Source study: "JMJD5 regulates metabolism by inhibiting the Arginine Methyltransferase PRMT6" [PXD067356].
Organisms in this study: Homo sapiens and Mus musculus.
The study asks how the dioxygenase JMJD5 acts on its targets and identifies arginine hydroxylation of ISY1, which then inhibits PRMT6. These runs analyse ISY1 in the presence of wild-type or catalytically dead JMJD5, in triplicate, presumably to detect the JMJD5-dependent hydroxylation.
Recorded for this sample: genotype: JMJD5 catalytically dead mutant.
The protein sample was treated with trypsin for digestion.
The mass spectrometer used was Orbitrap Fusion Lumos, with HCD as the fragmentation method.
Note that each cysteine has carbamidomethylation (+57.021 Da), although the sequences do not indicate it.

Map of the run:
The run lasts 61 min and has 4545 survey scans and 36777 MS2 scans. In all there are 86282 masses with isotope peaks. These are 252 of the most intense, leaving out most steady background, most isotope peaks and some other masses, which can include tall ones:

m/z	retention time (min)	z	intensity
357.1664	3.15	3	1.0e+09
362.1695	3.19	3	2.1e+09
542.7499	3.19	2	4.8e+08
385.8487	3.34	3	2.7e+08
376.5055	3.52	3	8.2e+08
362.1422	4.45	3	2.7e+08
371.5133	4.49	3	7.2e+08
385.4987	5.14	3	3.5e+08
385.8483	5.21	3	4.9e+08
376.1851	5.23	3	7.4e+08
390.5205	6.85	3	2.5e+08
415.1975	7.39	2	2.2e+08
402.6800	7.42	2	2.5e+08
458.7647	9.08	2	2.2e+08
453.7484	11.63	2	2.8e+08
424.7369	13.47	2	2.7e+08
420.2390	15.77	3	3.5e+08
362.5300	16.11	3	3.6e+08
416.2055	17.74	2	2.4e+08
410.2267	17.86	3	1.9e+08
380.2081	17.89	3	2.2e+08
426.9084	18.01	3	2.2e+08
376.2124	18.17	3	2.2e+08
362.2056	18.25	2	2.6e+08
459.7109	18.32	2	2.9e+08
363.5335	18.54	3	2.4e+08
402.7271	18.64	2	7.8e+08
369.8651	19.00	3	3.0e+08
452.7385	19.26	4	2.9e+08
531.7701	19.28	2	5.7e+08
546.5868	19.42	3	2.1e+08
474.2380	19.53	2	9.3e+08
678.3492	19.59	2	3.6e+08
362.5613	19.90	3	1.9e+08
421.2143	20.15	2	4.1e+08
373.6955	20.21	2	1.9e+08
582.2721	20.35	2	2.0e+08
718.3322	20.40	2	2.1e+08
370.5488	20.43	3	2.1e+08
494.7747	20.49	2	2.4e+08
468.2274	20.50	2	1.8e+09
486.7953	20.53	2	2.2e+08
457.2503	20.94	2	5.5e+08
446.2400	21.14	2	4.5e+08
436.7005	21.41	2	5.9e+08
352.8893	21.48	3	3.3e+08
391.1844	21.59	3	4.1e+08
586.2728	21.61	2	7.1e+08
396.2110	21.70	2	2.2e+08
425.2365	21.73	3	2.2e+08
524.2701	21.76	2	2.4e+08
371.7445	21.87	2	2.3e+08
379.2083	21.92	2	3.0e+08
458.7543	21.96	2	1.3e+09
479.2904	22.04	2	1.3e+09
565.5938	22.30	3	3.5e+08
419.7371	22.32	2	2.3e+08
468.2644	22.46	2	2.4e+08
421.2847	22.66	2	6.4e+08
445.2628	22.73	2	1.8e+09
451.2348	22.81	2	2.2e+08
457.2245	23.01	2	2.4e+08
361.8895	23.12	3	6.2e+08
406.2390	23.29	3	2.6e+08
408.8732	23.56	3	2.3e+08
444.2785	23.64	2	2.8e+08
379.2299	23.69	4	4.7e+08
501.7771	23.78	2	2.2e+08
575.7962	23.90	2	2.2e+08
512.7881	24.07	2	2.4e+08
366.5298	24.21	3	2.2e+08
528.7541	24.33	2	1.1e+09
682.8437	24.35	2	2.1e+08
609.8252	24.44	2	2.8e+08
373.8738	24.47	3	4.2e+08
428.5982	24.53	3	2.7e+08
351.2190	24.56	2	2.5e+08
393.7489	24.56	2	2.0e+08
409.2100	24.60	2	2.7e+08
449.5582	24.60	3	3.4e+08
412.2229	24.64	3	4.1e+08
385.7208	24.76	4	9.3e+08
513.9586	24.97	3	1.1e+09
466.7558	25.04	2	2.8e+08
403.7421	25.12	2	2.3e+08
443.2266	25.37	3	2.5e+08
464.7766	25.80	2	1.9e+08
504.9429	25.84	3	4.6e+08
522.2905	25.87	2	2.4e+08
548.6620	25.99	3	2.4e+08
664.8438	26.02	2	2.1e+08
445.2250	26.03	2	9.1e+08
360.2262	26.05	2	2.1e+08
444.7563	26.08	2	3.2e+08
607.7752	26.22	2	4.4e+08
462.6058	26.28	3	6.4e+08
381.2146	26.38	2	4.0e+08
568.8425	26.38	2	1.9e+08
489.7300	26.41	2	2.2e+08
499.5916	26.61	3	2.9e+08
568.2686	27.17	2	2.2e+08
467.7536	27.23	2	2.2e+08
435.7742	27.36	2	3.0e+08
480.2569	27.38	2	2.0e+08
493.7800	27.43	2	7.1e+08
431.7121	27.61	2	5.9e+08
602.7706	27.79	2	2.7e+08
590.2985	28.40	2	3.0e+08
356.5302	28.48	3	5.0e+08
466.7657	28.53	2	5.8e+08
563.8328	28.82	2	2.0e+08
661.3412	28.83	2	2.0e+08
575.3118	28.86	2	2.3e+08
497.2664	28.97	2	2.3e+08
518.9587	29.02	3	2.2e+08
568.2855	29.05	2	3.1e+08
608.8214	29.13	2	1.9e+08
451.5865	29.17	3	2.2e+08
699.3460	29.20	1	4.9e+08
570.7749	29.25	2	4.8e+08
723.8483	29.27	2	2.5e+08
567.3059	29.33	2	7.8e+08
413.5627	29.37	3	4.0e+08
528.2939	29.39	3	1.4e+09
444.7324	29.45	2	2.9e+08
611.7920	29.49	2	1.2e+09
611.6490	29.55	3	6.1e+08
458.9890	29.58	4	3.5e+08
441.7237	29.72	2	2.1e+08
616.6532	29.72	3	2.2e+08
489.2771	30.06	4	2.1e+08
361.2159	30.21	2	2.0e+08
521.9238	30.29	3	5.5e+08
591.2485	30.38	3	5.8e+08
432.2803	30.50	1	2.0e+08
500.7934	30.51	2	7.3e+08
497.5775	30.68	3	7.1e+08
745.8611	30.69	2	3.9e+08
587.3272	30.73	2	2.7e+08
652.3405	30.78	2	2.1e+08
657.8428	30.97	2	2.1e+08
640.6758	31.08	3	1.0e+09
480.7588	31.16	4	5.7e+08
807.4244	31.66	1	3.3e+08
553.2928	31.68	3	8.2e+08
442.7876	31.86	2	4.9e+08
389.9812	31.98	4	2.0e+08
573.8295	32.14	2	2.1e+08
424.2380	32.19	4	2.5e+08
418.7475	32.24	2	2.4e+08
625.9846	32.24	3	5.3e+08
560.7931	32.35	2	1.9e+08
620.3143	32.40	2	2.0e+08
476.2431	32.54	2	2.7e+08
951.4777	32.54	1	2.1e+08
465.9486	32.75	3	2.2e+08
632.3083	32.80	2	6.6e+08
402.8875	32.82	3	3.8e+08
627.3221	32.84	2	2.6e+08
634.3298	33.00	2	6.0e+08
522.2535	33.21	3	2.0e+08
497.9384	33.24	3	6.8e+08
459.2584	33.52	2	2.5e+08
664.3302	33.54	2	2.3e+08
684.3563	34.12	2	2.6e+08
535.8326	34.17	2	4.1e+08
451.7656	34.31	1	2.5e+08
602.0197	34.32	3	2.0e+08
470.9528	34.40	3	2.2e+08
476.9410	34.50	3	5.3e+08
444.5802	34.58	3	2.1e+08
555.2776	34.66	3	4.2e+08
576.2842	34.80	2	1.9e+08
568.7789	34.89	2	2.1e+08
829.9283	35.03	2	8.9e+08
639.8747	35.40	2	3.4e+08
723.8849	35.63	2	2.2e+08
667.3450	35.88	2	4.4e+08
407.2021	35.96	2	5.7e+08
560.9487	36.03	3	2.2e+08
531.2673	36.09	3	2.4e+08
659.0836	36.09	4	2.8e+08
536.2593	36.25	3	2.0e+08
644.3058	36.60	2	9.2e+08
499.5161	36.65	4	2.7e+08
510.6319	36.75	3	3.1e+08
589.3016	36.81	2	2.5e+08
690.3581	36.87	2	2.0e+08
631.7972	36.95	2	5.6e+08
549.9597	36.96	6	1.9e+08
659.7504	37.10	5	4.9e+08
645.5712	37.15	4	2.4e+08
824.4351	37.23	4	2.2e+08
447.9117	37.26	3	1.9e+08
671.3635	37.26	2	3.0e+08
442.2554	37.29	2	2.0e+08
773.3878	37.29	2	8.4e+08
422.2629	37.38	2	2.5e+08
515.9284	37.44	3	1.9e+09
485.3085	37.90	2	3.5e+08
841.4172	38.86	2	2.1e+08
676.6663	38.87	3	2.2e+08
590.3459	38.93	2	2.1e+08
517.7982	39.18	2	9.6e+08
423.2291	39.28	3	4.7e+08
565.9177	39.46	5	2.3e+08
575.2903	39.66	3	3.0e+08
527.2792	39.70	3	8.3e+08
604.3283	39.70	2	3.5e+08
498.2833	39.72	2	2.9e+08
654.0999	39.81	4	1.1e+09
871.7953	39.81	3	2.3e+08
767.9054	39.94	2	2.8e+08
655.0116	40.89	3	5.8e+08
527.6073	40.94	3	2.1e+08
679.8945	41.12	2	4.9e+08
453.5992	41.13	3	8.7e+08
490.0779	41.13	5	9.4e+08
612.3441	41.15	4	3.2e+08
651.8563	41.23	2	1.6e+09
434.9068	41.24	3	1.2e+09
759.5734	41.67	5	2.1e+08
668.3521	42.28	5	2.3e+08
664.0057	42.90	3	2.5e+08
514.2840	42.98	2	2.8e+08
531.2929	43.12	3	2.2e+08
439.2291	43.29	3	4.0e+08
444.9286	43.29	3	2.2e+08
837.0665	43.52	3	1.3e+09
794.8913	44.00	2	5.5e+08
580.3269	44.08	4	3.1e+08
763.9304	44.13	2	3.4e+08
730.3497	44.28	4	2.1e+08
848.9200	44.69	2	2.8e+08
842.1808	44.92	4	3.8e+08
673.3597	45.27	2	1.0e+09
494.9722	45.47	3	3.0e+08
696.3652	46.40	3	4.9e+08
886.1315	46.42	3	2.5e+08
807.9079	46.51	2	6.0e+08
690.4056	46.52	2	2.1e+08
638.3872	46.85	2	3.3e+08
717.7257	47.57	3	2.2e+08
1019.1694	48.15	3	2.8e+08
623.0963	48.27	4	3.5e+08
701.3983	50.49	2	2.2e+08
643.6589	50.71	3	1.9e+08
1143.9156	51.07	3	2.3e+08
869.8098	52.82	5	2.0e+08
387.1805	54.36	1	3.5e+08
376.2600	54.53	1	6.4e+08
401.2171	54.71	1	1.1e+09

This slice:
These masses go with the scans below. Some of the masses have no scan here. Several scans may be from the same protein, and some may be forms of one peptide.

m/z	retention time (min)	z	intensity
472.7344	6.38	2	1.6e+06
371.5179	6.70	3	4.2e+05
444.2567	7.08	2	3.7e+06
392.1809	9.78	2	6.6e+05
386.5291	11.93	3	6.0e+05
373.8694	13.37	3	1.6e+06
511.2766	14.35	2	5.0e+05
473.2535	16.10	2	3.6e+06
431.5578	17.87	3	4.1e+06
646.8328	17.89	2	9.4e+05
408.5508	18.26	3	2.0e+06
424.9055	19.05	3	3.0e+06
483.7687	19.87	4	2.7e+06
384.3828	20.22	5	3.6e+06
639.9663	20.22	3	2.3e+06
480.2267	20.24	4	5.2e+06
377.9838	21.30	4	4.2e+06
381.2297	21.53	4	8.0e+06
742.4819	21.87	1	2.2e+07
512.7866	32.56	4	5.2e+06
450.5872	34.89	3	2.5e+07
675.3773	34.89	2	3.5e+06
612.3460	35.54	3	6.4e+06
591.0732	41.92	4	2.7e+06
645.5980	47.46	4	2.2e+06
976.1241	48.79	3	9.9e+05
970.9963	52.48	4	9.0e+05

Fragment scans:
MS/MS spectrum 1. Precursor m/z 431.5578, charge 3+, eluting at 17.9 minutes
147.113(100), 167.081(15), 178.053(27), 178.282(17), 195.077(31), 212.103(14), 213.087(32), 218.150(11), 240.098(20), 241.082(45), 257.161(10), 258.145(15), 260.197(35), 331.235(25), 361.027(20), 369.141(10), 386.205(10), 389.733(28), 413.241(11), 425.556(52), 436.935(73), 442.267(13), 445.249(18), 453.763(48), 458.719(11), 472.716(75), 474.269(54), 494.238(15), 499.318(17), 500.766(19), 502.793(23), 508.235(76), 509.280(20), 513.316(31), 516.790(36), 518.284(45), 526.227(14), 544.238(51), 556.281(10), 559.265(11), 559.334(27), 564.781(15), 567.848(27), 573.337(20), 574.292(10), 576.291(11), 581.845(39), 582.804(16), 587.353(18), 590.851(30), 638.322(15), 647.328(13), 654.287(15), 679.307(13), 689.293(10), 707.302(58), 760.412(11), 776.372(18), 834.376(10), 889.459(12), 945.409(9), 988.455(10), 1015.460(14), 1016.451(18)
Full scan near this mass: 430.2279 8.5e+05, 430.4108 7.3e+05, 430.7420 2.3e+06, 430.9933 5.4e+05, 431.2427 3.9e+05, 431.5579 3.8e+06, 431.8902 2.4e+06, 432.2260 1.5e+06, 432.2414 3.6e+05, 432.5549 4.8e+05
Peak annotations: 147.113 y1 | 240.098 b2-H2O | 241.082 b2-NH3 | 260.197 y2 | 331.235 y3 | 369.141 b3-H2O | 389.733 y6²⁺ | 425.556 p-H2O³⁺ | 442.267 y4-NH3 | 445.249 y7-NH3²⁺ | 453.763 y7²⁺ | 472.716 b7-H2O²⁺ | 508.235 b8-H2O²⁺ | 509.280 y8-H2O²⁺ | 518.284 y8²⁺ | 564.781 b9-H2O²⁺ | 574.292 y9-NH3²⁺ | 576.291 internal QRYQ | 582.804 y9²⁺ | 654.287 b5-NH3 | 834.376 b6 | 945.409 b7-NH3 | 1015.460 b8-H2O | 1016.451 b8-NH3
Putative peptide: QEEQRYQALK, 99%

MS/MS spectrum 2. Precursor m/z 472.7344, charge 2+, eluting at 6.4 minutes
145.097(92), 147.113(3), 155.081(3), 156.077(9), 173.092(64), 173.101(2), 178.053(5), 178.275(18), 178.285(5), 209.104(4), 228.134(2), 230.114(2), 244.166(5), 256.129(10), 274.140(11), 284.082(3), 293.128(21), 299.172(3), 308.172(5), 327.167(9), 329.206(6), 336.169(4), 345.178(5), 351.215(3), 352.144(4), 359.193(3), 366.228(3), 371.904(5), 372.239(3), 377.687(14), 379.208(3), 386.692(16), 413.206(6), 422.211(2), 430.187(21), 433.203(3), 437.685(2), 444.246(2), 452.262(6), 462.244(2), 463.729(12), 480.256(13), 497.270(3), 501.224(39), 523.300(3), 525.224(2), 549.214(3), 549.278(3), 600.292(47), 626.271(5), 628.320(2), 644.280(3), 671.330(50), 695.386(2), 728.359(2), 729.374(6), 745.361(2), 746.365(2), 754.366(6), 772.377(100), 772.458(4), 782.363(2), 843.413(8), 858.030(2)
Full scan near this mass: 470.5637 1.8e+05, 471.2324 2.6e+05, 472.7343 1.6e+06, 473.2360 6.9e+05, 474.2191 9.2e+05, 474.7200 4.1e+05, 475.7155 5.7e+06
Peak annotations: nothing assigned
Putative peptide: none found

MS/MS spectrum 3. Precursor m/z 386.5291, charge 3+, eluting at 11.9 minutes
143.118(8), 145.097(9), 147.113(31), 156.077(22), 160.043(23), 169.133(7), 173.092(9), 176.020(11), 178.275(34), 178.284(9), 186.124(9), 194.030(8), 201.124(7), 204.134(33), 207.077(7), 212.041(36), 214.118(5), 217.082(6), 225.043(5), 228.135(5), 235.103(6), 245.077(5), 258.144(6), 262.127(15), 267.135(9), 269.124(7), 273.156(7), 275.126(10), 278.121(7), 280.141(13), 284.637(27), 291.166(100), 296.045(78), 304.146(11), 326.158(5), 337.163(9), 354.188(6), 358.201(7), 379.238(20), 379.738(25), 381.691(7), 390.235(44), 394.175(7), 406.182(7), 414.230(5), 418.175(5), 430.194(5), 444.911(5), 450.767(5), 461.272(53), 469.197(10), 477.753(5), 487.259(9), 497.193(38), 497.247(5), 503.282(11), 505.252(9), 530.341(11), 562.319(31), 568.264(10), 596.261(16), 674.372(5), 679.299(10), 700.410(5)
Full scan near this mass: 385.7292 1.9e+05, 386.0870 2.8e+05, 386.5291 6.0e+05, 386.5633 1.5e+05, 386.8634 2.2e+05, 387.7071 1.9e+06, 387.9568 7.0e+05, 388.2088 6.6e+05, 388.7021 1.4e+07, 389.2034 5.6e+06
Peak annotations: 145.097 internal TA-CO | 147.113 y1 | 173.092 internal TA | 186.124 y2-H2O | 201.124 internal VT | 204.134 y2 | 258.144 internal AVS | 262.127 b3-H2O | 273.156 y3-H2O | 280.141 b3 | 291.166 y3 | 337.163 b4 | 390.235 y4 | 418.175 internal GCVT | 461.272 y5 | 469.197 a5 | 497.193 b5 | 562.319 y6 | 568.264 a6 | 596.261 b6 | 679.299 b7-H2O
Putative peptide: AAHGCVTAVSGK, 99%

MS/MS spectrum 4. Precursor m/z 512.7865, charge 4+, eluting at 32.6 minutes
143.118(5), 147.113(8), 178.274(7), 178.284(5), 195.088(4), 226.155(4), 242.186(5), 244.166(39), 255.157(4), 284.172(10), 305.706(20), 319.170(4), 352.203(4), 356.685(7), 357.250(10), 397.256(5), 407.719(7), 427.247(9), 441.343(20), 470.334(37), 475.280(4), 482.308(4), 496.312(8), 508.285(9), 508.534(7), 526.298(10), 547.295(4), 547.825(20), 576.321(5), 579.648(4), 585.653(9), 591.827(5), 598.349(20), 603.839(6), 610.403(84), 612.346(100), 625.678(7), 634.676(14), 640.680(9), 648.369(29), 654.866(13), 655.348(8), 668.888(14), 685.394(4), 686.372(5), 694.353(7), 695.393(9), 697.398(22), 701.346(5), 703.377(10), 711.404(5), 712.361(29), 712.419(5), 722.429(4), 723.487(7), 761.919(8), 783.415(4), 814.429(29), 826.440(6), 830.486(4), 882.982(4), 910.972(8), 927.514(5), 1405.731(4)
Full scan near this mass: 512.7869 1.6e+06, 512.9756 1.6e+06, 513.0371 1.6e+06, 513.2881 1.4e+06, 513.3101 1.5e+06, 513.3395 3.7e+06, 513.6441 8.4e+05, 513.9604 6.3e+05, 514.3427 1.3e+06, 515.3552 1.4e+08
Peak annotations: 147.113 y1 | 284.172 y2 | 319.170 y5-H2O²⁺ | 356.685 y6²⁺ | 397.256 y3 | 508.285 b13³⁺ | 508.534 p-NH3⁴⁺ | 526.298 y4 | 547.825 b9²⁺ | 603.839 b10-NH3²⁺ | 612.346 b10²⁺ | 634.676 b16³⁺ | 668.888 b11²⁺ | 694.353 y6-H2O | 697.398 b12²⁺ | 703.377 y12-H2O²⁺ | 712.361 y6 | 761.919 b13²⁺ | 826.440 b14²⁺ | 882.982 b15²⁺ | 1405.731 y12-H2O
Putative peptide: VLQQRRALEELGEELHK, 99%

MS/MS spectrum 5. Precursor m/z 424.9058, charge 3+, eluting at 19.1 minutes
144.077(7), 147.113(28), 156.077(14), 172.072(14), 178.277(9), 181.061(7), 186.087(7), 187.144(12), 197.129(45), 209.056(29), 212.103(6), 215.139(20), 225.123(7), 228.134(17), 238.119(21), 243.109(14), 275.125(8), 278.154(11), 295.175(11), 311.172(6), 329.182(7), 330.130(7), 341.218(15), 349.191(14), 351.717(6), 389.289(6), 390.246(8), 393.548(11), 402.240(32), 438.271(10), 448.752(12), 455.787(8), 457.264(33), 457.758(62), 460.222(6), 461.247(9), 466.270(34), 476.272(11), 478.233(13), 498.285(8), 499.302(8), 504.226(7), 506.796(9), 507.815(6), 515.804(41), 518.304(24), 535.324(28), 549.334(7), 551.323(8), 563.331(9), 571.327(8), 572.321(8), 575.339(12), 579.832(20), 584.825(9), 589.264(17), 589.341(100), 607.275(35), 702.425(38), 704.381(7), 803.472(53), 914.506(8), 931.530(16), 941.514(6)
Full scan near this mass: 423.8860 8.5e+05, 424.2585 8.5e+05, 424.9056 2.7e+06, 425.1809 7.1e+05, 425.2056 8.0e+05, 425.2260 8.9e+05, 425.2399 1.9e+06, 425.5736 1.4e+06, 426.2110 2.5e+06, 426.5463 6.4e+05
Peak annotations: 144.077 a2 | 147.113 y1 | 172.072 b2 | 187.144 internal TI-CO | 197.129 internal TI-H2O | 215.139 internal TI | 228.134 internal VQ | 243.109 b3 | 295.175 y5²⁺ | 311.172 internal VQT-H2O | 329.182 internal VQT | 351.717 y6²⁺ | 390.246 y3 | 402.240 y7²⁺ | 457.264 y8-H2O²⁺ | 457.758 y8-NH3²⁺ | 466.270 y8²⁺ | 506.796 y9-H2O²⁺ | 515.804 y9²⁺ | 518.304 y4 | 551.323 y10²⁺ | 571.327 y5-H2O | 572.321 y5-NH3 | 579.832 y11²⁺ | 589.341 y5 | 702.425 y6 | 803.472 y7 | 914.506 y8-NH3 | 931.530 y8
Putative peptide: NGAVQTIAQRSK, 99%

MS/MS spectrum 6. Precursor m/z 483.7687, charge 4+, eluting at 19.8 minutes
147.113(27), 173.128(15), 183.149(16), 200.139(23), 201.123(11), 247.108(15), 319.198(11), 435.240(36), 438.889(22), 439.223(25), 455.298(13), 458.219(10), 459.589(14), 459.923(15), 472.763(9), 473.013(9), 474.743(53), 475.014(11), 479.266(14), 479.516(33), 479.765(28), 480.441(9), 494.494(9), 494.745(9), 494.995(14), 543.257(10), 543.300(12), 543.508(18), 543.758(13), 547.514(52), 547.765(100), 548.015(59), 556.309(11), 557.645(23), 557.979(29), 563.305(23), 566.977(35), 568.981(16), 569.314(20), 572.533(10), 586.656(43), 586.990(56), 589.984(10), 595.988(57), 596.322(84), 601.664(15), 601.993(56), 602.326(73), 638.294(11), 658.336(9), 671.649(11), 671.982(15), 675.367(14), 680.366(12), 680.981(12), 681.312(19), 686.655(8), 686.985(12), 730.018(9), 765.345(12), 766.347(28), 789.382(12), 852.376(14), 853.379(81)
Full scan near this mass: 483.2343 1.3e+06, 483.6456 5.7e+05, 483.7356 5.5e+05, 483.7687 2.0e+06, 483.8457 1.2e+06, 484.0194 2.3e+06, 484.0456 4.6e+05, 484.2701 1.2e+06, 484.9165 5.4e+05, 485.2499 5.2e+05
Peak annotations: 147.113 y1 | 200.139 a2 | 459.589 b13³⁺ | 459.923 b13³⁺ iso1 | 479.266 p-H2O⁴⁺ | 479.516 p-NH3⁴⁺ | 479.765 p-NH3⁴⁺ iso1 | 543.300 b16³⁺ | 556.309 y6 | 566.977 b17³⁺ | 568.981 y17³⁺ | 569.314 y17³⁺ iso1 | 595.988 b18³⁺ | 596.322 b18³⁺ iso1 | 680.366 b13-NH3²⁺
Putative peptide: NLGPSRRSPGTPRPPGASK, 85%

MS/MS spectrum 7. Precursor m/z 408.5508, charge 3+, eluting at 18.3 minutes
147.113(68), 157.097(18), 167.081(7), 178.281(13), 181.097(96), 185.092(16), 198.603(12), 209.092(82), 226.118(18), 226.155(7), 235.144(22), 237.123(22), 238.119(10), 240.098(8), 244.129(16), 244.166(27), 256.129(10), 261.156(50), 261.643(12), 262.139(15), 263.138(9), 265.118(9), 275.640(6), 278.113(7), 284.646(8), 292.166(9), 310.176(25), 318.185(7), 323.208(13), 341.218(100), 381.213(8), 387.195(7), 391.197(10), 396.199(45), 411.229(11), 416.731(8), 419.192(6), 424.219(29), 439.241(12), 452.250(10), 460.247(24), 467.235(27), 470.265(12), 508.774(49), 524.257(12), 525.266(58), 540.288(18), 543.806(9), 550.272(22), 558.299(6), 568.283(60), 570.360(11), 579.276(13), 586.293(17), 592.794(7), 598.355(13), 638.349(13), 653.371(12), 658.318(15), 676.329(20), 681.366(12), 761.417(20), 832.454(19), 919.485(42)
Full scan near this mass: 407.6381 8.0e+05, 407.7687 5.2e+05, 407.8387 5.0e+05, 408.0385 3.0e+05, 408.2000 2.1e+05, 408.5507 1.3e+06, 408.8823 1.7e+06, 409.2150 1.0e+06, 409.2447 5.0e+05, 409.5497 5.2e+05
Peak annotations: 147.113 y1 | 198.603 b3-H2O²⁺ | 240.098 b2-H2O | 244.129 y2-NH3 | 261.156 y2 | 263.138 y4²⁺ | 284.646 b5-H2O²⁺ | 396.199 b3-H2O | 424.219 y3 | 467.235 b4-H2O | 525.266 y4 | 558.299 a5 | 568.283 b5-H2O | 586.293 b5 | 638.349 y5 | 681.366 b6-H2O
Putative peptide: EQRATLTYNK, 99%

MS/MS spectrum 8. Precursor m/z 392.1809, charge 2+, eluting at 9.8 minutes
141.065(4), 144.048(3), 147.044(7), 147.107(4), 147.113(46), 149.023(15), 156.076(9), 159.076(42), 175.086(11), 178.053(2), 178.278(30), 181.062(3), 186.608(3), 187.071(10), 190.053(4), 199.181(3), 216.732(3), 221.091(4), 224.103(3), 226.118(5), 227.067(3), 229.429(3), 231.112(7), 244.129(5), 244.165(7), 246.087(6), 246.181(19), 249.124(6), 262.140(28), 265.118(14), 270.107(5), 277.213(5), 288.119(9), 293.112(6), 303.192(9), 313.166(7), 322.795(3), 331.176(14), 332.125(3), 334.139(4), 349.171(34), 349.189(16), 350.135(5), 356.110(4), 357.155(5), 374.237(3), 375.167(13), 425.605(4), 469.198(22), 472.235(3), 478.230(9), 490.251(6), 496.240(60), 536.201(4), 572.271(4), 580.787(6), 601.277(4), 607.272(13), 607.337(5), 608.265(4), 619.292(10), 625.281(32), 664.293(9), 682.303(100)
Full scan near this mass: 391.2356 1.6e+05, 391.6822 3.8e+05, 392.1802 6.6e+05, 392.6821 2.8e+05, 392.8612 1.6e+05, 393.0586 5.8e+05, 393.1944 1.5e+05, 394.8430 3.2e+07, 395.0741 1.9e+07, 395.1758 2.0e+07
Peak annotations: 141.065 b2-H2O | 147.113 y1 | 159.076 b2 | 187.071 internal GE | 244.129 y2-H2O | 262.140 y2 | 270.107 b3-H2O | 288.119 b3 | 332.125 internal FSD-H2O | 334.139 internal GEF | 349.171 y3 | 350.135 internal FSD | 478.230 y4-H2O | 496.240 y4 | 607.272 y5-H2O | 625.281 y5 | 664.293 y6-H2O | 682.303 y6
Putative peptide: TGEFSDK, 99%

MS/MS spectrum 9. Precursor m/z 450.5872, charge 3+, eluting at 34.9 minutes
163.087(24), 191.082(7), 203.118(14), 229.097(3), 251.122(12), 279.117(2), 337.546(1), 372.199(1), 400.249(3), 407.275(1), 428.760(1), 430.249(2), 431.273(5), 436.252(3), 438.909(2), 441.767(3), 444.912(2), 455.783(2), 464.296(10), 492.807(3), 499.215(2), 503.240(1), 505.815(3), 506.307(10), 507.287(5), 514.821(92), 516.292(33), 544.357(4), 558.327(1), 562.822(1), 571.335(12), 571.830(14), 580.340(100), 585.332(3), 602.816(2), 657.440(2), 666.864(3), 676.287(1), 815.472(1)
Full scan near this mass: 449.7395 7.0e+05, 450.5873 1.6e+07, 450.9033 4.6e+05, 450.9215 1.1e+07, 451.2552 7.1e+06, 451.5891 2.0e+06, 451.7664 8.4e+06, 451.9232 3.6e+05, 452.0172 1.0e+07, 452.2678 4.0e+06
Peak annotations: 163.087 a1 | 191.082 b1 | 372.199 internal TNR | 407.275 y6²⁺ | 431.273 y3 | 444.912 p-NH3³⁺ | 455.783 y7-NH3²⁺ | 464.296 y7²⁺ | 503.240 internal MTNR | 505.815 y8-H2O²⁺ | 506.307 y8-NH3²⁺ | 514.821 y8²⁺ | 544.357 y4 | 571.335 y9-H2O²⁺ | 571.830 y9-NH3²⁺ | 580.340 y9²⁺ | 657.440 y5 | 676.287 b5-NH3
Putative peptide: [Carbamyl]-FMTNRLLQRK, 90%

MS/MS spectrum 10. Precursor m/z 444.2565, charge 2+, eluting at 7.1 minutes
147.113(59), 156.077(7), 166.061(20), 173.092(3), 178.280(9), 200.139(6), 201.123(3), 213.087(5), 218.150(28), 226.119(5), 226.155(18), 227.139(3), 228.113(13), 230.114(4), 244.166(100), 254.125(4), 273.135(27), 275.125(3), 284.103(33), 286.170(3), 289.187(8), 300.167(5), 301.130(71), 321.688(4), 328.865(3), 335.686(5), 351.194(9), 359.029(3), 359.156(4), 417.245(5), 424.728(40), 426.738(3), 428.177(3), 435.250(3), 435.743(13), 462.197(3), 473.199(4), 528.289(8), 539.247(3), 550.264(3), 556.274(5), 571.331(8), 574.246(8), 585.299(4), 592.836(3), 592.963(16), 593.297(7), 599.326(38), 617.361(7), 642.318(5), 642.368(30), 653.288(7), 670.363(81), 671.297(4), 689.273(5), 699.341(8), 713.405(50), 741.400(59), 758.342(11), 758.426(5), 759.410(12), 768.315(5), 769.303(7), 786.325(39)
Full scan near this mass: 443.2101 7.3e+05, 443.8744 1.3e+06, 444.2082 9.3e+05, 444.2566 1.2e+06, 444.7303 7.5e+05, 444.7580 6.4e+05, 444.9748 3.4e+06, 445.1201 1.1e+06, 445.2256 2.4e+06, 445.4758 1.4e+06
Peak annotations: 147.113 y1 | 200.139 y2-H2O | 201.123 y2-NH3 | 218.150 y2 | 254.125 b2-NH3 | 289.187 y3 | 300.167 b6²⁺ | 335.686 b7²⁺ | 417.245 y5 | 435.250 p-H2O²⁺ | 435.743 p-NH3²⁺ | 528.289 b5 | 571.331 a6 | 599.326 b6 | 617.361 y7 | 642.368 a7 | 670.363 b7 | 713.405 a8 | 741.400 b8
Putative peptide: NRSIGAAAK, 99%

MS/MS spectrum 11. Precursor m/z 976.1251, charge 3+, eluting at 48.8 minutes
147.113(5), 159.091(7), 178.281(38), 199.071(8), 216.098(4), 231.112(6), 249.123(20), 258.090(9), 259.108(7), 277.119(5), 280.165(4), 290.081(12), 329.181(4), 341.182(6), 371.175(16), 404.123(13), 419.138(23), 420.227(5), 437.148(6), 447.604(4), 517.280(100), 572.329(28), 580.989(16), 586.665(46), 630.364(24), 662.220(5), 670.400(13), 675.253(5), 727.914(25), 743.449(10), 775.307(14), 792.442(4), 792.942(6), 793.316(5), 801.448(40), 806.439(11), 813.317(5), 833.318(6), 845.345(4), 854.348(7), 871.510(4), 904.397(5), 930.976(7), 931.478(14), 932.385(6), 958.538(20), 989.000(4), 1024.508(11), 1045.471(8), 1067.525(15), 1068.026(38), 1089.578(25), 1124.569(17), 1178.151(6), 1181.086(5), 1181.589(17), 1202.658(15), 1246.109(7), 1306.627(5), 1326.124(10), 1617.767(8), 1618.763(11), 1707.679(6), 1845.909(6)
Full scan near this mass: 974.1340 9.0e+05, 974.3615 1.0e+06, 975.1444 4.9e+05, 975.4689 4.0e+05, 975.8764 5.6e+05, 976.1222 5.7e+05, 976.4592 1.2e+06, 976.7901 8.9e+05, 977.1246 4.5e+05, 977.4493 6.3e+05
Peak annotations: 147.113 y1 | 249.123 a2 | 259.108 b2-H2O | 277.119 b2 | 329.181 internal SQI | 371.175 internal LPC | 404.123 internal CEN | 419.138 b3-H2O | 420.227 y3 | 437.148 b3 | 517.280 y4 | 630.364 y5 | 662.220 b5-H2O | 743.449 y6 | 775.307 b6-H2O | 793.316 b6 | 813.317 b13²⁺ | 871.510 y7 | 930.976 y15²⁺ | 931.478 y15²⁺ iso1 | 958.538 y8 | 1067.525 y18²⁺ | 1089.578 y9 | 1181.086 y20²⁺ | 1202.658 y10 | 1707.679 b14-NH3
Putative peptide: EFCENLSADCRENVIMSQILPCIK, 99%

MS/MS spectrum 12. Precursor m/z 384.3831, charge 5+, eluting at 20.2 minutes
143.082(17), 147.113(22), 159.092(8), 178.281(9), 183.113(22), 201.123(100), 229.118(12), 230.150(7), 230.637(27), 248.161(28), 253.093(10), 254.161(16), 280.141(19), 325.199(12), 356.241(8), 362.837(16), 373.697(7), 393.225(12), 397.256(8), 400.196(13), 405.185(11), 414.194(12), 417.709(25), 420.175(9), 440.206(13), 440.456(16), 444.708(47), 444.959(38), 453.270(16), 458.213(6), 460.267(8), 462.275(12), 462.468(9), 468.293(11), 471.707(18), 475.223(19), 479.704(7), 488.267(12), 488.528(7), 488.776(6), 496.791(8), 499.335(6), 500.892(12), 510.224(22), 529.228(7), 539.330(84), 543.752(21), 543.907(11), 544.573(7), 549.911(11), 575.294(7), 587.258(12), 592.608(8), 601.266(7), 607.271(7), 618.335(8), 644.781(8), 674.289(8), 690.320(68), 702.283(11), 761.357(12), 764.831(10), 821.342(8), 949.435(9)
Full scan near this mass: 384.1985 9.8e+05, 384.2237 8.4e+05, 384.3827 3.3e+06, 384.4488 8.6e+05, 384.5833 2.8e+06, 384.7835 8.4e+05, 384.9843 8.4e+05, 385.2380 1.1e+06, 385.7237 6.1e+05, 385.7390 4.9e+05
Peak annotations: 143.082 b2 | 147.113 y1 | 159.092 imm(W) | 230.150 y2-H2O | 248.161 y2 | 362.837 y8³⁺ | 417.709 y6²⁺ | 475.223 y7²⁺ | 543.752 y8²⁺ | 592.608 y14³⁺ | 601.266 y9²⁺ | 644.781 y10²⁺ | 949.435 y7
Putative peptide: AAPRAYSDHDDRWETK, 99%

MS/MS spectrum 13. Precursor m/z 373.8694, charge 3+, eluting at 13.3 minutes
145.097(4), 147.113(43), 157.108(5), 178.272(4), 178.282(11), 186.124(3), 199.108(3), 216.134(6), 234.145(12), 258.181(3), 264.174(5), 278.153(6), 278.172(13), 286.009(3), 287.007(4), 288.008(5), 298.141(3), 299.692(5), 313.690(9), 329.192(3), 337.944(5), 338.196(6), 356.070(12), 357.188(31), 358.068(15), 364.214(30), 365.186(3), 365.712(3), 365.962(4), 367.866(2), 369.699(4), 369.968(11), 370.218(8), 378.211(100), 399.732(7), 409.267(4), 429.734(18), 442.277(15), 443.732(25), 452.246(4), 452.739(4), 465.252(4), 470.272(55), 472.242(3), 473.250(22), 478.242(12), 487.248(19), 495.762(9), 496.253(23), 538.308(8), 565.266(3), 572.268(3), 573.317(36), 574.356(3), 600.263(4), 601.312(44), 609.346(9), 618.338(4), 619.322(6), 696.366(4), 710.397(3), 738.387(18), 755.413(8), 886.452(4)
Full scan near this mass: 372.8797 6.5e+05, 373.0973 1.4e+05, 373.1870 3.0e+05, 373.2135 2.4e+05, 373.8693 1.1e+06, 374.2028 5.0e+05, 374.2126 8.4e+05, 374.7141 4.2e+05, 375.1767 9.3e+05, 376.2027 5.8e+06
Peak annotations: 147.113 y1 | 157.108 b2²⁺ | 216.134 y2-H2O | 234.145 y2 | 278.172 b4²⁺ | 313.690 b5²⁺ | 365.186 y3 | 367.866 p-H2O³⁺ | 369.699 b6-NH3²⁺ | 378.211 b6²⁺ | 409.267 b3-NH3 | 443.732 b7²⁺ | 470.272 internal RLEA | 478.242 b8-H2O²⁺ | 487.248 b8²⁺ | 538.308 b4-NH3 | 565.266 y5 | 609.346 b5-NH3 | 738.387 b6-NH3 | 755.413 b6 | 886.452 b7
Putative peptide: RRLEAEMSK, 99%

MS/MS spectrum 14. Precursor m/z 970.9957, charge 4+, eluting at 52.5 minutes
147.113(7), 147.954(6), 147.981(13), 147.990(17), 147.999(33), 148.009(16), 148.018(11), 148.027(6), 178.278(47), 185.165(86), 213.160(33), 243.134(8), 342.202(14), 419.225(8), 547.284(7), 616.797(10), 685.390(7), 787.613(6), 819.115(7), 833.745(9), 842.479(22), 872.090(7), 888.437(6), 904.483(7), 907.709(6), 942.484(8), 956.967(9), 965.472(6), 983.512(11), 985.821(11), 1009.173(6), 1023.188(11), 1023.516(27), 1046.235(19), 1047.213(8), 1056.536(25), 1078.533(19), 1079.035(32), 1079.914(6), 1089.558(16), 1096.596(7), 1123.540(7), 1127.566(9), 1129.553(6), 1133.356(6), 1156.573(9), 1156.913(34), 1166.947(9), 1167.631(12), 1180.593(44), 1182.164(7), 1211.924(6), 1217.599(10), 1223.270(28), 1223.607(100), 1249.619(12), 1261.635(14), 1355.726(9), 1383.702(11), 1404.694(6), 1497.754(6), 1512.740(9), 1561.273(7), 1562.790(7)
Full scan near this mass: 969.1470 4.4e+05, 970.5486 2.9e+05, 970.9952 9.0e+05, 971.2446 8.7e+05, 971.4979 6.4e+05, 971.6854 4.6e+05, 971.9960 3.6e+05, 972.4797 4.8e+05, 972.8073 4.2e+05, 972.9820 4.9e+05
Peak annotations: 147.113 y1 | 185.165 a2 | 213.160 b2 | 342.202 b3 | 419.225 y4 | 547.284 y5 | 942.484 y25³⁺ | 1023.188 y27³⁺ | 1023.516 y27³⁺ iso1 | 1078.533 y19²⁺ | 1079.035 y19²⁺ iso1 | 1127.566 y30³⁺ | 1156.573 y31³⁺ | 1156.913 y31³⁺ iso1 | 1223.270 y33³⁺ | 1223.607 y33³⁺ iso1 | 1249.619 y22²⁺ | 1404.694 y25-NH3²⁺ | 1561.273 b28²⁺
Putative peptide: VIEASDVVLEVLDARDPLGCRCPQVEEAIVQSGQK at M+1, 90%

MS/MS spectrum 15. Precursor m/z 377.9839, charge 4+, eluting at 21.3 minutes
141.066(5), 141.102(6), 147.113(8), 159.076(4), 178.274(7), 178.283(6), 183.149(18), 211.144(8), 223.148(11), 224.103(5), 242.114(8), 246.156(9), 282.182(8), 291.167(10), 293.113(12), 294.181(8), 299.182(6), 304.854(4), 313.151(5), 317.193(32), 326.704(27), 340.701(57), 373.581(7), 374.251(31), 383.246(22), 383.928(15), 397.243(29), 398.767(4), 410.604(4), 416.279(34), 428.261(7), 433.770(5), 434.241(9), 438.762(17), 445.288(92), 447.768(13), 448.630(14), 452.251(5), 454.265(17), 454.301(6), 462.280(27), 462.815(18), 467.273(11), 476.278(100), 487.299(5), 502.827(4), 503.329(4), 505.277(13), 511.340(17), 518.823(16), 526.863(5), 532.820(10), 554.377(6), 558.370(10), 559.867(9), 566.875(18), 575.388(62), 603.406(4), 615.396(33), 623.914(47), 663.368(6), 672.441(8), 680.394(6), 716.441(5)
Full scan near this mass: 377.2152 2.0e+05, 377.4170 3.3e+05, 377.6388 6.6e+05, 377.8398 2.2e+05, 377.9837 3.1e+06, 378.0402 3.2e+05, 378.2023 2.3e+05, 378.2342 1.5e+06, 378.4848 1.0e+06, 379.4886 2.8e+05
Peak annotations: 141.066 internal TG-H2O | 147.113 y1 | 159.076 internal TG | 223.148 y4²⁺ | 291.167 b5²⁺ | 299.182 internal AAR | 340.701 b6²⁺ | 374.251 y3 | 397.243 b7²⁺ | 428.261 y4-NH3 | 438.762 b8-H2O²⁺ | 445.288 y4 | 447.768 b8²⁺ | 467.273 b9-H2O²⁺ | 476.278 b9²⁺ | 532.820 b10²⁺ | 558.370 y5 | 615.396 y6 | 663.368 b6-NH3 | 680.394 b6 | 716.441 y7
Putative peptide: RRPNGVITGLAARK, 99%

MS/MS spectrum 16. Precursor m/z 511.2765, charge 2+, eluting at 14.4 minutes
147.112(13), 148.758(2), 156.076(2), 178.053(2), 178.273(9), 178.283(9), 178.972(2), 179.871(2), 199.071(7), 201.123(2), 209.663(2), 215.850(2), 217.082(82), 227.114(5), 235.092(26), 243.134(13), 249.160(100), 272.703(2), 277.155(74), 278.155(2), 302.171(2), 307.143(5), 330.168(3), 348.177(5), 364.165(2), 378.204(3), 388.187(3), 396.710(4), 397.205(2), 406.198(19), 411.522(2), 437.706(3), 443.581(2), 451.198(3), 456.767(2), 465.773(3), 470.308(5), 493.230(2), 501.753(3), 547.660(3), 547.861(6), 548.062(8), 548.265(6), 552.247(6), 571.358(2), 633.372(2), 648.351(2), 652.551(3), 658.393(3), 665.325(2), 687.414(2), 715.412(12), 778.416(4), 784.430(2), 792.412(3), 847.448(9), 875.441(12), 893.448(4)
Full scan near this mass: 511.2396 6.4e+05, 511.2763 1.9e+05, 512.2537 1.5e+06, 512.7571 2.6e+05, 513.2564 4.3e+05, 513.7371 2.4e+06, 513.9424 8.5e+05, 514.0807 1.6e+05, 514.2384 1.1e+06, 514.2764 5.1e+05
Peak annotations: 147.112 y1 | 227.114 b2-NH3 | 307.143 y2 | 364.165 y3 | 451.198 y4 | 470.308 b4 | 552.247 y5 | 571.358 b5 | 658.393 b6 | 665.325 y6 | 687.414 a7 | 715.412 b7 | 778.416 y7 | 847.448 a8 | 875.441 b8
Putative peptide: SRLITSGCK, 90%

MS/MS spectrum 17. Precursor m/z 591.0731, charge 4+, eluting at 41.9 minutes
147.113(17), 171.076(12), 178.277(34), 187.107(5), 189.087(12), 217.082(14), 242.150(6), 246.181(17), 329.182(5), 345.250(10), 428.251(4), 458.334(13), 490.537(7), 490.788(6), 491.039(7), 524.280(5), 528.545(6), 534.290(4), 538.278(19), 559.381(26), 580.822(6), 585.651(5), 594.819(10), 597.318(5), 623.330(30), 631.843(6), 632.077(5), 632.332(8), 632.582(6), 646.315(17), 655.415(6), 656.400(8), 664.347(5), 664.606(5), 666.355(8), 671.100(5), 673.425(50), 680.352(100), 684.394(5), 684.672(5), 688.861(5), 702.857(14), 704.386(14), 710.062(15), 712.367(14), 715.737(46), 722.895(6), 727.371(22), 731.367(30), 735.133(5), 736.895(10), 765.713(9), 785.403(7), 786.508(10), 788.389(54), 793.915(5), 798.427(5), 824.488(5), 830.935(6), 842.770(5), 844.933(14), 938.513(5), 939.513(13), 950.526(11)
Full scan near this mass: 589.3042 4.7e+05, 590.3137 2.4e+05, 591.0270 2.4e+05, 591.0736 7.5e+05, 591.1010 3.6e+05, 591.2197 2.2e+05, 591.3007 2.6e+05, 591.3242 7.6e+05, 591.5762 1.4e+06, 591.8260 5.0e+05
Peak annotations: 147.113 y1 | 189.087 a2 | 217.082 b2 | 246.181 y2 | 329.182 internal LNT | 345.250 y3 | 428.251 internal NTLV | 458.334 y4 | 559.381 y5 | 646.315 b11²⁺ | 655.415 y6-H2O | 656.400 y6-NH3 | 673.425 y6 | 702.857 b12²⁺ | 715.737 y19³⁺ | 731.367 b13²⁺ | 786.508 y7 | 788.389 b14²⁺ | 844.933 b15²⁺
Putative peptide: TDPRSMNSRVFIGNLNTLVVK, 99%

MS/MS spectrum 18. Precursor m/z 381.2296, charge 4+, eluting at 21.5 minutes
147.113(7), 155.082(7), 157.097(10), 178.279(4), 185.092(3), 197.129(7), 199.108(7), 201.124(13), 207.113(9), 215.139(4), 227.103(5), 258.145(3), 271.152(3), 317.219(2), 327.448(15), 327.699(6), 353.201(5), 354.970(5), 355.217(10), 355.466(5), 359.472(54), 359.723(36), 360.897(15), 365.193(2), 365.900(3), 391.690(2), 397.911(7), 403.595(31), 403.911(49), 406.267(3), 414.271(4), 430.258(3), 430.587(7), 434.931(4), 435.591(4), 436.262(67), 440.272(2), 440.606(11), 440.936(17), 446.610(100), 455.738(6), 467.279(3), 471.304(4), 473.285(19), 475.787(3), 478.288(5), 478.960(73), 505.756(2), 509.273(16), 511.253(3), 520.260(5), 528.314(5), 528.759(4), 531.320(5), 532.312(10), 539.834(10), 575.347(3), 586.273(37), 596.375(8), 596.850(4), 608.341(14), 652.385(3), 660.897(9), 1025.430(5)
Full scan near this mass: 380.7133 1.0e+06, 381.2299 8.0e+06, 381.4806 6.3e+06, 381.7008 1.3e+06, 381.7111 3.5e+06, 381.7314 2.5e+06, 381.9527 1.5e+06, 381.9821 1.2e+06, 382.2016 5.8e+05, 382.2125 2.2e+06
Peak annotations: nothing assigned
Putative peptide: not identified

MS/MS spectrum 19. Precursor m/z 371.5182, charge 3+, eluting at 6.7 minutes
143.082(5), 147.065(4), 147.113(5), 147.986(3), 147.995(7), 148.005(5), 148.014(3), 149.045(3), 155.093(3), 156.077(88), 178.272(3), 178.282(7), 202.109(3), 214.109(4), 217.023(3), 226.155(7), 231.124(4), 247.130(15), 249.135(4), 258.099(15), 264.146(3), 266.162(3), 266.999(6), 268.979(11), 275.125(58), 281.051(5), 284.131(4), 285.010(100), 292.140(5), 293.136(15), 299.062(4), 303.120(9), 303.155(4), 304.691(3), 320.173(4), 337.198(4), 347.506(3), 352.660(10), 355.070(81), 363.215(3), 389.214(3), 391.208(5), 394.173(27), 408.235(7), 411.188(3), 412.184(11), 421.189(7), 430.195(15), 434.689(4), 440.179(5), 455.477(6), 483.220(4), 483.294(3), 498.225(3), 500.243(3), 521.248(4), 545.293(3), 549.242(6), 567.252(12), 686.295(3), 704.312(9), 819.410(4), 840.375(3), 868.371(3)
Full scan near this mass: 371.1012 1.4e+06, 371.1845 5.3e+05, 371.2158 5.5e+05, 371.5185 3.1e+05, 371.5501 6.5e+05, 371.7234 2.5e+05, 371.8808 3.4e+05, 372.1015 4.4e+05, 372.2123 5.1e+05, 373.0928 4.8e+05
Peak annotations: nothing assigned
Putative peptide: not identified

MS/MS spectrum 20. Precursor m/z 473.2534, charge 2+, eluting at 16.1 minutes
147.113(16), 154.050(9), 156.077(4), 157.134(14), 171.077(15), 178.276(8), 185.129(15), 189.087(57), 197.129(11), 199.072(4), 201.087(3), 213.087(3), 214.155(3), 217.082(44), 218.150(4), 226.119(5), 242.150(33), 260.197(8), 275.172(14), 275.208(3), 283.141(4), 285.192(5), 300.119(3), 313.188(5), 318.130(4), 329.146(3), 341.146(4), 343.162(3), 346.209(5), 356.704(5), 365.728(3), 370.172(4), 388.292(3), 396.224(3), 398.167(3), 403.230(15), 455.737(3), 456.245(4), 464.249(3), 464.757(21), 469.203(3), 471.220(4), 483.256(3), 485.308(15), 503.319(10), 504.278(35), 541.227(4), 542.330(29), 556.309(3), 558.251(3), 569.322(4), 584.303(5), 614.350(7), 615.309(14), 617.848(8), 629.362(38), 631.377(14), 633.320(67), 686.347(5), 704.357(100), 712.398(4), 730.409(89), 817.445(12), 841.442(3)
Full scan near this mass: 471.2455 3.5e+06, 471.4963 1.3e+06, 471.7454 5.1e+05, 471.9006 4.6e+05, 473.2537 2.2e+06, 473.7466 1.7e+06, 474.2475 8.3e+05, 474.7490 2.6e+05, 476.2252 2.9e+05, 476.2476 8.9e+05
Peak annotations: 147.113 y1 | 214.155 a3 | 218.150 y2 | 242.150 b3 | 275.172 y3 | 285.192 a4 | 313.188 b4 | 346.209 y4 | 403.230 y5 | 464.249 p-H2O²⁺ | 504.278 y6 | 615.309 y7-H2O | 633.320 y7 | 686.347 y8-H2O | 704.357 y8 | 817.445 y9
Putative peptide: GALAETGAGAK, 99%
Likely interfering peptide: SETSGPQIK (2+), giving 217.082 b2 | 260.197 y2 | 318.130 b3 | 485.308 y4 | 542.330 y5 | 629.362 y6 | 730.409 y7

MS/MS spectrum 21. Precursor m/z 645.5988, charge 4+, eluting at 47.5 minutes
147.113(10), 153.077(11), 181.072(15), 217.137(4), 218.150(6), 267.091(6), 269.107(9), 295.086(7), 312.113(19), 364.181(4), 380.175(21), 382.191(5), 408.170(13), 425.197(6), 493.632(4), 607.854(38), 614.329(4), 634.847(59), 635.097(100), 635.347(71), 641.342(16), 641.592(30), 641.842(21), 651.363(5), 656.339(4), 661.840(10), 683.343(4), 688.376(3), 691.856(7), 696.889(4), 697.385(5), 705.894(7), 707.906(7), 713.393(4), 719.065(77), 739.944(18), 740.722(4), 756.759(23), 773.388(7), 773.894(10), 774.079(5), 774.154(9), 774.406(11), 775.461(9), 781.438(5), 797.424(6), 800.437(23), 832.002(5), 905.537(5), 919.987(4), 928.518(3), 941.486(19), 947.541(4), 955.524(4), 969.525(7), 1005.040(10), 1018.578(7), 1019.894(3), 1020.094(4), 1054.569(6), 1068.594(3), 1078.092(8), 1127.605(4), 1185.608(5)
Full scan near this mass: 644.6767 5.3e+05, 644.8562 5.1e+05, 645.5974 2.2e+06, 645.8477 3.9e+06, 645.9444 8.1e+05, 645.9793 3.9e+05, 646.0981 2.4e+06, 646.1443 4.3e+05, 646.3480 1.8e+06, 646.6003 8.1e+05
Peak annotations: 147.113 y1 | 153.077 a1 | 181.072 b1 | 218.150 y2 | 312.113 b2 | 425.197 b3 | 607.854 y11²⁺ | 641.342 p-NH3⁴⁺ | 641.592 p-NH3⁴⁺ iso1 | 641.842 p-NH3⁴⁺ iso2 | 683.343 b12²⁺ | 719.065 y20³⁺ | 756.759 y21³⁺ | 800.437 y22³⁺ | 947.541 y8 | 1018.578 y9 | 1078.092 y20²⁺
Putative peptide: [Carbamyl]-HMLPTVLRMAGDPVANVRFNVAK, 35%

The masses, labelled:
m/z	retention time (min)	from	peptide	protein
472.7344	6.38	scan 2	no label	-
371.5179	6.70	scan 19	no label	-
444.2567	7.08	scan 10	NRSIGAAAK	HSPA4
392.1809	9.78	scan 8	TGEFSDK	TRIM26
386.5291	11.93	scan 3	AAHGCVTAVSGK	TACC1
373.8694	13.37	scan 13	RRLEAEMSK	KIF7
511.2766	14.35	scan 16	SRLITSGCK	TACC1
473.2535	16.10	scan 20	GALAETGAGAK	MRPS5
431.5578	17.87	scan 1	QEEQRYQALK	TACC1
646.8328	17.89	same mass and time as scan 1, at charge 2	QEEQRYQALK	TACC1
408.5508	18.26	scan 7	EQRATLTYNK	FYTTD1
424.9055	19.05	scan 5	NGAVQTIAQRSK	MRPS5
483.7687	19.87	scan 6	NLGPSRRSPGTPRPPGASK	CCDC9
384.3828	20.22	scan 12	AAPRAYSDHDDRWETK	CCDC9
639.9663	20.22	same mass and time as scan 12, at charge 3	AAPRAYSDHDDRWETK	CCDC9
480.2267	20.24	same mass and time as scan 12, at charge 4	AAPRAYSDHDDRWETK	CCDC9
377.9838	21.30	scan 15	RRPNGVITGLAARK	FYTTD1
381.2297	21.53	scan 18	no label	-
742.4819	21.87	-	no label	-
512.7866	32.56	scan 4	VLQQRRALEELGEELHK	KIF7
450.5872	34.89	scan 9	[Carbamyl]-FMTNRLLQRK	RPS24
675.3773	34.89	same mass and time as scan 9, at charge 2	[Carbamyl]-FMTNRLLQRK	RPS24
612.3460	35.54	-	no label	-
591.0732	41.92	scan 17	TDPRSMNSRVFIGNLNTLVVK	HNRNPC
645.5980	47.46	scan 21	[Carbamyl]-HMLPTVLRMAGDPVANVRFNVAK (only a guess)	PPP2R1A, if the peptide is right
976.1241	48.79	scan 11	EFCENLSADCRENVIMSQILPCIK	PPP2R1A
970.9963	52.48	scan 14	VIEASDVVLEVLDARDPLGCRCPQVEEAIVQSGQK at M+1	GNL3

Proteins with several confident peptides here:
- Scans 1, 3 and 16: 3 peptides of Transforming acidic coiled-coil-containing protein 1 (TACC1, O75410). These scans cover residues 170-181, 460-468 and 725-734 of its 805 residues.
- Scans 4 and 13: 2 peptides of Kinesin-like protein KIF7 (KIF7, Q2M1P5). These scans cover residues 850-858 and 922-938 of its 1343 residues.
- Scans 5 and 20: 2 peptides of Small ribosomal subunit protein uS5m (MRPS5, P82675). These scans cover residues 101-111 and 151-162 of its 430 residues.
- Scans 6 and 12: 2 peptides of Coiled-coil domain-containing protein 9 (CCDC9, Q9Y3X0). These scans cover residues 73-91 and 356-371 of its 531 residues.
- Scans 7 and 15: 2 peptides of UAP56-interacting factor (FYTTD1, Q96QD9). These scans cover residues 96-109 and 300-309 of its 318 residues.